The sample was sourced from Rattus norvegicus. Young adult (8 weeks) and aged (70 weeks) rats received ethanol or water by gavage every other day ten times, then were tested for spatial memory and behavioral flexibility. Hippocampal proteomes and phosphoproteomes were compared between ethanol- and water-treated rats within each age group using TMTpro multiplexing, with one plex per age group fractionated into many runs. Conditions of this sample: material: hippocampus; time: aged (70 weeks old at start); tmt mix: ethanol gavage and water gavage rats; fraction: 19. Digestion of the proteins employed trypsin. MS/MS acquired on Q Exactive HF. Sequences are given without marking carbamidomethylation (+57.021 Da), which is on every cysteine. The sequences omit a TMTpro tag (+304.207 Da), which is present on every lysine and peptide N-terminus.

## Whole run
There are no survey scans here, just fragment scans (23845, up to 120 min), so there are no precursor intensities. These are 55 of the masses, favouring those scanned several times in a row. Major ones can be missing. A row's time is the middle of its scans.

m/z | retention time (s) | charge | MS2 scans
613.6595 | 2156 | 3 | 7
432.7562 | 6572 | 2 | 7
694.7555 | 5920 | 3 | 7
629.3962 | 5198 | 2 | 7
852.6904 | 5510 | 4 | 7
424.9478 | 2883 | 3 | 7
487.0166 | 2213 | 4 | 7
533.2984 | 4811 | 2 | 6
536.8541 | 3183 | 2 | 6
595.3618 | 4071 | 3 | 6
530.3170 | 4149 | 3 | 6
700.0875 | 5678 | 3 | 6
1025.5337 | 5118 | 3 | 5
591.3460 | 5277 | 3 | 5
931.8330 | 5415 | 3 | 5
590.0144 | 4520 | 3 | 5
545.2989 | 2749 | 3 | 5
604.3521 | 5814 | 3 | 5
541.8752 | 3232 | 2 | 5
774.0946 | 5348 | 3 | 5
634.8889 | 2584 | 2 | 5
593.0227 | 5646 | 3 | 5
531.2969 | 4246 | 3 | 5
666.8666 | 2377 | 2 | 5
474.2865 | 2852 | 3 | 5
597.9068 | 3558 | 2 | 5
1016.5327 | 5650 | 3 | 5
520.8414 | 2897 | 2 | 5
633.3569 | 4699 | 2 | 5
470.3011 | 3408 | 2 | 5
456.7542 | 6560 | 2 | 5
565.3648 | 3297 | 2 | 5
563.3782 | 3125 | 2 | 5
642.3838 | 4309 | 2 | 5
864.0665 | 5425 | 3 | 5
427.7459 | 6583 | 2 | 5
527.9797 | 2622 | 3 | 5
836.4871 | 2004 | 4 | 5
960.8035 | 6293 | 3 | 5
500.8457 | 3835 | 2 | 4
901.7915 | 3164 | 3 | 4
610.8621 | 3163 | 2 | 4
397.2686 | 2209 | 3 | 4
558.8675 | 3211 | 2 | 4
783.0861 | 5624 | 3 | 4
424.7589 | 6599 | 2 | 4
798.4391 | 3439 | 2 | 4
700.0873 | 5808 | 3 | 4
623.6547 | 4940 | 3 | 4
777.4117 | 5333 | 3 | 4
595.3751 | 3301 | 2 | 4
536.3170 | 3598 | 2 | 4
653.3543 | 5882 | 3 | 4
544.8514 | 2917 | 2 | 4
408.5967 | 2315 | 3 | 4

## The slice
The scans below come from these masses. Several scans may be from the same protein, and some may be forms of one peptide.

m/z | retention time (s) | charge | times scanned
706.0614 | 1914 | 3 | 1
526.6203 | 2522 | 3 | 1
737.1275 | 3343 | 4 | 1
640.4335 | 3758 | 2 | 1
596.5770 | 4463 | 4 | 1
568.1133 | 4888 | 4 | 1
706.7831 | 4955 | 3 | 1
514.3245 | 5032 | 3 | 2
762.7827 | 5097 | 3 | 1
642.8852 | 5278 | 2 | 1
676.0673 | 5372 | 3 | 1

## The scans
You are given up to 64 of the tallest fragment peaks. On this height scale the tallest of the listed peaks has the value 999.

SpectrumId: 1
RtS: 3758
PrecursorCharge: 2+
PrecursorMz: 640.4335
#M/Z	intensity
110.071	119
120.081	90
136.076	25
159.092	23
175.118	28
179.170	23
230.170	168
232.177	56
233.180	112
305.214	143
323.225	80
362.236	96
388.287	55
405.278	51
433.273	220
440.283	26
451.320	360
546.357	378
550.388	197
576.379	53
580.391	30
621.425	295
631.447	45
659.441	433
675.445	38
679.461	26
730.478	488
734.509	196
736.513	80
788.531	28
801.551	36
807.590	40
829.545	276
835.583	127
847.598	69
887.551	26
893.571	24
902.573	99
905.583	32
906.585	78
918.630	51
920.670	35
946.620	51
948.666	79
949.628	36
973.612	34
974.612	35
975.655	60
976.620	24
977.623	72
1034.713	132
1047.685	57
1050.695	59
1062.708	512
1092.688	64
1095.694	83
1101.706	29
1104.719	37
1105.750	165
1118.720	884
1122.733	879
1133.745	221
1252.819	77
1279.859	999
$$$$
Putative peptide: GALLAVK 99%
Identified fragments: tag ion at 305.21, b1 at 362.24, a2 at 405.28, b2 at 433.27, y1 at 451.32, b3 at 546.36, y2 at 550.39, y3 at 621.43, a4 at 631.45, b4 at 659.44, b5 at 730.48, y4 at 734.51, a6 at 801.55, b6 at 829.55, y5 at 847.60, y6 at 918.63, parent at 1279.86

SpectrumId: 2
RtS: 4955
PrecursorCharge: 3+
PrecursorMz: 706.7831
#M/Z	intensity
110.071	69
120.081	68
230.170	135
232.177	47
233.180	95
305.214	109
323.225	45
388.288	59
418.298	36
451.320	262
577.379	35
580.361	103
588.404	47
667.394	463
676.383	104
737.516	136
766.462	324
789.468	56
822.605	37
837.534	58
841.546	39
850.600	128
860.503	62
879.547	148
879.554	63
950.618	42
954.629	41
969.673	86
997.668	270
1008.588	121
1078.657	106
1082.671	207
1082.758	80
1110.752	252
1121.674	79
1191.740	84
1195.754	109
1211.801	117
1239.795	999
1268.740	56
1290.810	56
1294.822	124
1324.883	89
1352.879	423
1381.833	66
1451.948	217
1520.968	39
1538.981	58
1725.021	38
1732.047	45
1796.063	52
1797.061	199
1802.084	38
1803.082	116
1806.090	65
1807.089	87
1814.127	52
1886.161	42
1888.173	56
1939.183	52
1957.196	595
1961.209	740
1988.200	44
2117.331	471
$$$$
Putative peptide: KLFLEIVSEK 99%
Identified fragments: immonium F at 120.08, tag ion at 305.21, y1 at 451.32, y2 at 580.36, y3 at 667.39, b1 at 737.52, y4 at 766.46, a2 at 822.61, b2 at 850.60, y5 at 879.55, a3 at 969.67, b3 at 997.67, y6 at 1008.59, a4 at 1082.76, b4 at 1110.75, y7 at 1121.67, a5 at 1211.80, b5 at 1239.80, y8 at 1268.74, a6 at 1324.88, b6 at 1352.88, y9 at 1381.83, b7 at 1451.95, b8-H2O at 1520.97, b8 at 1538.98

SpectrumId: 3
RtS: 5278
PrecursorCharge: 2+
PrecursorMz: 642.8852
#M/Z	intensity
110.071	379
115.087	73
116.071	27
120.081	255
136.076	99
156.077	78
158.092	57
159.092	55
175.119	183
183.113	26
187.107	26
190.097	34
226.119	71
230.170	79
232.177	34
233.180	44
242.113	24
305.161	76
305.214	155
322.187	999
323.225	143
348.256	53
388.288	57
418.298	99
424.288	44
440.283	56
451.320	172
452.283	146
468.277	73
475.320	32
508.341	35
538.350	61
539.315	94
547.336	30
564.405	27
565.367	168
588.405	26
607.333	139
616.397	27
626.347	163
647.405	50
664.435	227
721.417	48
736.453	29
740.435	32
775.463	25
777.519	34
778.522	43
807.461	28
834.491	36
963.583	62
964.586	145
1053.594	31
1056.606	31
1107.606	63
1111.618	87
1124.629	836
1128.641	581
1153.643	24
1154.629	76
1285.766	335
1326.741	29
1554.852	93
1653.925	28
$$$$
Putative peptide: FIVIADFR 99%
Identified fragments: immonium F at 120.08, y1-NH3 at 158.09, y1 at 175.12, y2-NH3 at 305.16, tag ion at 305.21, y2 at 322.19, a1 at 424.29, b1 at 452.28, b2 at 565.37, b3 at 664.44, b4 at 777.52, b6 at 963.58

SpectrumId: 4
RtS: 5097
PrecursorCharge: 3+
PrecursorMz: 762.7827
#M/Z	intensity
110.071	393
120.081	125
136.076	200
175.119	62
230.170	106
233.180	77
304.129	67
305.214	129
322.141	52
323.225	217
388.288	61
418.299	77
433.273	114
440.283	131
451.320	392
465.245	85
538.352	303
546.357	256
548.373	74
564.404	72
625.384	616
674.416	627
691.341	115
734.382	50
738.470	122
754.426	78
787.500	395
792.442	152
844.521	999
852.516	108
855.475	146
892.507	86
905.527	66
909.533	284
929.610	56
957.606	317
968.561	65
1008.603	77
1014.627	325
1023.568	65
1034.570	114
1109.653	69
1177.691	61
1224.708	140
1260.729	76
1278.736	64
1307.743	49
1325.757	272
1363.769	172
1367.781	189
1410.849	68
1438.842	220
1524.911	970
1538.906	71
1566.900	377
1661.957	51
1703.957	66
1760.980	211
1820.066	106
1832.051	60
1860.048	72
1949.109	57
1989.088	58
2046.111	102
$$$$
Putative peptide: GAIQLGIGYTVGNLSSK 99%
Identified fragments: immonium Y at 136.08, internal GYT-H2O at 304.13, tag ion at 305.21, internal GYT at 322.14, b2 at 433.27, y1 at 451.32, y2 at 538.35, b3 at 546.36, y3 at 625.38, b4 at 674.42, y4 at 738.47, b5 at 787.50, b6 at 844.52, y5 at 852.52, y6-NH3 at 892.51, y6 at 909.53, a7 at 929.61, b7 at 957.61, y7 at 1008.60, b8 at 1014.63, y8 at 1109.65, b9 at 1177.69, b10-H2O at 1260.73, b10 at 1278.74, b14 at 1661.96

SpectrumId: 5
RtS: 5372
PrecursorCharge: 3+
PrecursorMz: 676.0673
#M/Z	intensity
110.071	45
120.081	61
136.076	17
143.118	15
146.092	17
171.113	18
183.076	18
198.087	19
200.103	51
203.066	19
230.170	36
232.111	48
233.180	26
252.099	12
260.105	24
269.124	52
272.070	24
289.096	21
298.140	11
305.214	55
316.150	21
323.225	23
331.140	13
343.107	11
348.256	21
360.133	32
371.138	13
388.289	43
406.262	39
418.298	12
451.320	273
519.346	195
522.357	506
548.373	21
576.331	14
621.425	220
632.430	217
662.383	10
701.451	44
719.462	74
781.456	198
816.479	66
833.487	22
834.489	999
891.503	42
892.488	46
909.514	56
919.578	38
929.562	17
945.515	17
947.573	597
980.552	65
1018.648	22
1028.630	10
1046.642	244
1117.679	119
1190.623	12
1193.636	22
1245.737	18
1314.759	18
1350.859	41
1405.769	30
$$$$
Putative peptide: TLLSDLVAQCVAK 99%
Identified fragments: internal VA-CO at 143.12, internal VA at 171.11, internal AQ at 200.10, internal SD at 203.07, internal CV-CO at 232.11, internal CV at 260.11, internal QC at 289.10, internal LSD-H2O at 298.14, tag ion at 305.21, internal LSD at 316.15, internal AQC at 360.13, b1 at 406.26, y1 at 451.32, b2 at 519.35, y2 at 522.36, y3 at 621.43, b3 at 632.43, b4-H2O at 701.45, b4 at 719.46, y4 at 781.46, b5-H2O at 816.48, b5 at 834.49, y5-NH3 at 892.49, y5 at 909.51, a6 at 919.58, b6-H2O at 929.56, b6 at 947.57, y6 at 980.55, a7 at 1018.65, b7-H2O at 1028.63, b7 at 1046.64, b8 at 1117.68, b9 at 1245.74, b10 at 1405.77

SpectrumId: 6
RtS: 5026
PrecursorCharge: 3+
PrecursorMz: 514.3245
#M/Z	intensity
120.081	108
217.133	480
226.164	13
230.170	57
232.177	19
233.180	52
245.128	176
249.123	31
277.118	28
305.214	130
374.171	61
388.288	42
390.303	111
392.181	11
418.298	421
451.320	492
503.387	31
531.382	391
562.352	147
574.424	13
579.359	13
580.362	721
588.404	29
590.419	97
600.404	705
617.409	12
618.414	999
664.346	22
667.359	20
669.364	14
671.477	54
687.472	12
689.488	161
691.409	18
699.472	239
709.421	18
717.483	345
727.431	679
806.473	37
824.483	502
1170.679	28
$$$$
Putative peptide: LLSVPFEK 99%
Identified fragments: immonium F at 120.08, internal PF-CO at 217.13, y1 2+ at 226.16, internal PF at 245.13, internal FE-CO at 249.12, internal FE at 277.12, tag ion at 305.21, internal PFE at 374.17, a1 at 390.30, b1 at 418.30, y1 at 451.32, a2 at 503.39, b2 at 531.38, y2-H2O at 562.35, y2 at 580.36, a3 at 590.42, b3-H2O at 600.40, b3 at 618.41, a4 at 689.49, b4-H2O at 699.47, y3-H2O at 709.42, b4 at 717.48, y3 at 727.43, y4-H2O at 806.47, y4 at 824.48

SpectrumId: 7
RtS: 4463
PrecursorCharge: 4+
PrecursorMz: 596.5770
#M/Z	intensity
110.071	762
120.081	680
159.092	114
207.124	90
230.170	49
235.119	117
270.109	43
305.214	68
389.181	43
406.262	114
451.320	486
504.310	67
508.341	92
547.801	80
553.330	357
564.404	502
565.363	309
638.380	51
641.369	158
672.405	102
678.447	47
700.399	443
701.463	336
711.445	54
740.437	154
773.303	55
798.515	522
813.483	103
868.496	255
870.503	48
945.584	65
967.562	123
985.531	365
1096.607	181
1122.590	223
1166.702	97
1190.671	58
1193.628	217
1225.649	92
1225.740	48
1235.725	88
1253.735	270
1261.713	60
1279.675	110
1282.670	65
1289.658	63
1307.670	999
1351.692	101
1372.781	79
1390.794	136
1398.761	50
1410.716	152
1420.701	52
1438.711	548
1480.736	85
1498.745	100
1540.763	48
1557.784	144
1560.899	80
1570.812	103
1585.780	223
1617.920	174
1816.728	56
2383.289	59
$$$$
Putative peptide: TFFIGDHANMFPHLK 99%
Identified fragments: immonium H at 110.07, immonium F at 120.08, internal PH-CO at 207.12, internal PH at 235.12, tag ion at 305.21, b1 at 406.26, y1 at 451.32, b2 at 553.33, y2 at 564.40, a3 at 672.41, b3 at 700.40, y3 at 701.46, y4 at 798.52, b4 at 813.48, b5 at 870.50, y5 at 945.58, b6 at 985.53, b7 at 1122.59, y7 at 1190.67, b8 at 1193.63, y8 at 1261.71, a9 at 1279.68, b9-H2O at 1289.66, b9 at 1307.67, y9 at 1398.76, a10 at 1410.72, b10-H2O at 1420.70, b10 at 1438.71, a11 at 1557.78, y11 at 1570.81, b11 at 1585.78, parent at 2383.29

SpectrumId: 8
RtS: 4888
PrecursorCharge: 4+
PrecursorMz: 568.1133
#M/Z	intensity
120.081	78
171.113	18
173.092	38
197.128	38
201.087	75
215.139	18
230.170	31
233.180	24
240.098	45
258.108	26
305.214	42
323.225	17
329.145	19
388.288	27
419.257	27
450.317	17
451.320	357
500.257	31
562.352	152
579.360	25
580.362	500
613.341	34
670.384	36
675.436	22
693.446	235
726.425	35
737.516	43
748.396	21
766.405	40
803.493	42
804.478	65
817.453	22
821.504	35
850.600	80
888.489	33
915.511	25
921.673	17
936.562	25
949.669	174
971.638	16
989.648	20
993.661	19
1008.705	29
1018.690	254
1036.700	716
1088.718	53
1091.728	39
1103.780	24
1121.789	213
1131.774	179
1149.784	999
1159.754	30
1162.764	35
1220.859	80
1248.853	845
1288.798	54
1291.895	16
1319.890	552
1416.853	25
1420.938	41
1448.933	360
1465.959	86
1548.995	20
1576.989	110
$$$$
Putative peptide: KLVSIVAEQLEK 99%
Identified fragments: internal VA at 171.11, internal AE-CO at 173.09, internal AE at 201.09, internal EQ-H2O at 240.10, internal EQ at 258.11, tag ion at 305.21, internal AEQ at 329.15, y1 at 451.32, y2-H2O at 562.35, y2 at 580.36, y3-H2O at 675.44, y3 at 693.45, b1 at 737.52, y4-H2O at 803.49, y4-NH3 at 804.48, y4 at 821.50, b2 at 850.60, a3 at 921.67, b3 at 949.67, a4 at 1008.71, b4-H2O at 1018.69, b4 at 1036.70, a5 at 1121.79, b5-H2O at 1131.77, b5 at 1149.78, a6 at 1220.86, b6 at 1248.85, a7 at 1291.90, b7 at 1319.89, a8 at 1420.94, b8 at 1448.93, a9 at 1549.00, b9 at 1576.99
Likely also present: SSWTPLLLGNPGR (3+), giving y5 at 500.26, y6 at 613.34, y7 at 726.43, b4 at 766.41, y9 at 936.56

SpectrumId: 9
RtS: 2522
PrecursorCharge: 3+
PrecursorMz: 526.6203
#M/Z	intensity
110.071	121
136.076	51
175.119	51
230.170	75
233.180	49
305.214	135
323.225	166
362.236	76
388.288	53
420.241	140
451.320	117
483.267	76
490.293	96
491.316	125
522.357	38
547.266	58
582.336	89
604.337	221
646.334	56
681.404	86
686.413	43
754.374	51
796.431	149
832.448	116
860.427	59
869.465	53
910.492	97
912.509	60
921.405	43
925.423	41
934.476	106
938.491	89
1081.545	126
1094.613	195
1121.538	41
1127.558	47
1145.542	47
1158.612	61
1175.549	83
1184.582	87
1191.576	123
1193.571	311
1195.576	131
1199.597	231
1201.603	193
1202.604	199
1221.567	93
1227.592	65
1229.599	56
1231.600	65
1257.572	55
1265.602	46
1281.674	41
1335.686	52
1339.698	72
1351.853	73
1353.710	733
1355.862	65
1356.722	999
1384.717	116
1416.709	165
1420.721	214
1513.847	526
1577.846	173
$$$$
Putative peptide: GQNLDVVQM[Oxidation]PR via the M+1 peak 85%
Identified fragments: y1 at 175.12, tag ion at 305.21, b1 at 362.24, y4-CH4SO at 483.27, b2 at 490.29, y4 at 547.27, y5-CH4SO at 582.34, b3 at 604.34, y5 at 646.33, y6-CH4SO at 681.40, y7-CH4SO at 796.43, b5 at 832.45, y7 at 860.43, b10-H2O at 1384.72

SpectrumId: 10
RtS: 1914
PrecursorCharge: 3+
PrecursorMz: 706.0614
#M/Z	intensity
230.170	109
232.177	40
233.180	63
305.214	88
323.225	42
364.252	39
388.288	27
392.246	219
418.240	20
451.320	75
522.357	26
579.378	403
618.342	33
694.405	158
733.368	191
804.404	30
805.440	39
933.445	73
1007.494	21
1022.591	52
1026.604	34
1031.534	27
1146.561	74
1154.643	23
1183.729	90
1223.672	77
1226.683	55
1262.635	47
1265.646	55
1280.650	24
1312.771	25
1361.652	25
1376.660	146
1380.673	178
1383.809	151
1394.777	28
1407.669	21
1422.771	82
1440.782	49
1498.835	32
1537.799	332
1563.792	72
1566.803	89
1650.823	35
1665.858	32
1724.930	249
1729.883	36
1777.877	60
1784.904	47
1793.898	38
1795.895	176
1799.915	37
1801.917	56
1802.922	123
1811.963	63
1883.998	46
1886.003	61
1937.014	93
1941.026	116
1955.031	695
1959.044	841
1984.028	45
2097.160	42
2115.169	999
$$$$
Putative peptide: SPEN[Deamidated]AEGKDGAK 99%
Identified fragments: tag ion at 305.21, a1 at 364.25, b1 at 392.25, y1 at 451.32, y2 at 522.36, y3 at 579.38, b3 at 618.34, y4 at 694.41, b4 at 733.37, b5 at 804.40, y10-H2O 2+ at 805.44, b6 at 933.45, y6 at 1183.73, y7 at 1312.77, y8 at 1383.81, a8 at 1394.78, b8 at 1422.77, y9 at 1498.84, b9 at 1537.80, b11 at 1665.86, y11 at 1724.93

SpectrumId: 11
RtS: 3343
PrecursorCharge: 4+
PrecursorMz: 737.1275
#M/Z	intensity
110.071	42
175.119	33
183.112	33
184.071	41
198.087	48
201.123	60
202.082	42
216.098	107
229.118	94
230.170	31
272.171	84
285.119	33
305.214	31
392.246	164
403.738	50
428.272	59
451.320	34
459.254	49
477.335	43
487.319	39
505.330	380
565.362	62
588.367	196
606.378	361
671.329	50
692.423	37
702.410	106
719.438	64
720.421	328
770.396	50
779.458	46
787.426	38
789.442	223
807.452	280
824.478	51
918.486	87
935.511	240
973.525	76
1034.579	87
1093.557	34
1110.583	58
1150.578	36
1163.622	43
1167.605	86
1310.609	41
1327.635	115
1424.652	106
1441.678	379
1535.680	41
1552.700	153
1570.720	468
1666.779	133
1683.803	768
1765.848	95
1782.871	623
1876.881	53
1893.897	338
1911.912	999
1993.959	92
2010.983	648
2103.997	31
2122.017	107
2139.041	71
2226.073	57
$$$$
Putative peptide: SITNSQVEVLENCGHSVVMERPR 99%
Identified fragments: immonium H at 110.07, y1 at 175.12, internal NS-H2O at 184.07, internal TN-H2O at 198.09, internal VE-CO at 201.12, internal NS at 202.08, internal TN at 216.10, internal VE at 229.12, y2 at 272.17, tag ion at 305.21, b1 at 392.25, y3 at 428.27, a2 at 477.34, b2-H2O at 487.32, b2 at 505.33, b3-H2O at 588.37, b3 at 606.38, y5-NH3 at 671.33, a4 at 692.42, b4-H2O at 702.41, b4 at 720.42, y6-NH3 at 770.40, a5 at 779.46, y6 at 787.43, b5-H2O at 789.44, b5 at 807.45, b6-NH3 at 918.49, b6 at 935.51, y8 at 973.53, b7 at 1034.58, y9-NH3 at 1093.56, y9 at 1110.58, y10-NH3 at 1150.58, b8 at 1163.62, y10 at 1167.61, y11-NH3 at 1310.61, y11 at 1327.64, y12-NH3 at 1424.65, y12 at 1441.68, y13-H2O at 1552.70, y13 at 1570.72, y14-NH3 at 1666.78, y14 at 1683.80, y15-NH3 at 1765.85, y15 at 1782.87, y16-H2O at 1893.90, y16 at 1911.91, y17-NH3 at 1993.96, y17 at 2010.98, y18-NH3 at 2122.02, y18 at 2139.04, y19 at 2226.07

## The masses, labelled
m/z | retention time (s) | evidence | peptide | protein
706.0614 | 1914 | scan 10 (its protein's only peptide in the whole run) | SPEN[Deamidated]AEGKDGAK | Hmgn3 (rests on one peptide)
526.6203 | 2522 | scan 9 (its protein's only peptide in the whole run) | GQNLDVVQM[Oxidation]PR via the M+1 peak | Plxnb1 (rests on one peptide)
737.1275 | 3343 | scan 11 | SITNSQVEVLENCGHSVVMERPR | Abhd6
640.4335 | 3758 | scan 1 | GALLAVK | Pip5k1c
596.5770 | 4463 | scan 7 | TFFIGDHANMFPHLK | Ogt
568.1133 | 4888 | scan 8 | KLVSIVAEQLEK | Ogt
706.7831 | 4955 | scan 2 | KLFLEIVSEK | Abhd6
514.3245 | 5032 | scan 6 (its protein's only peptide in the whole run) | LLSVPFEK | Pgls (rests on one peptide)
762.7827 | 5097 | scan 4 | GAIQLGIGYTVGNLSSK | Pip5k1c
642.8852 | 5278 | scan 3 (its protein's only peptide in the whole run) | FIVIADFR | Rpia (rests on one peptide)
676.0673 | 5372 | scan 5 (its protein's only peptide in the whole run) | TLLSDLVAQCVAK | Plxnb1 (rests on one peptide)

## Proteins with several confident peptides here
- Scans 1 and 4: 2 peptides of Phosphatidylinositol 4-phosphate 5-kinase type-1 gamma (Pip5k1c, Q5I6B8). These scans cover residues 81-97 and 460-466 of its 688 residues.
- Scans 2 and 11: 2 peptides of Monoacylglycerol lipase ABHD6 (Abhd6, Q5XI64). These scans cover residues 245-254 and 292-314 of its 337 residues.
- Scans 5 and 9: 2 peptides of Plexin-B1 (Plxnb1, D3ZDX5). These scans cover residues 1272-1282 and 1644-1656 of its 2121 residues.
- Scans 7 and 8: 2 peptides of UDP-N-acetylglucosamine--peptide N-acetylglucosaminyltransferase 110 kDa subunit (Ogt, P56558). These scans cover residues 478-489 and 692-706 of its 1036 residues.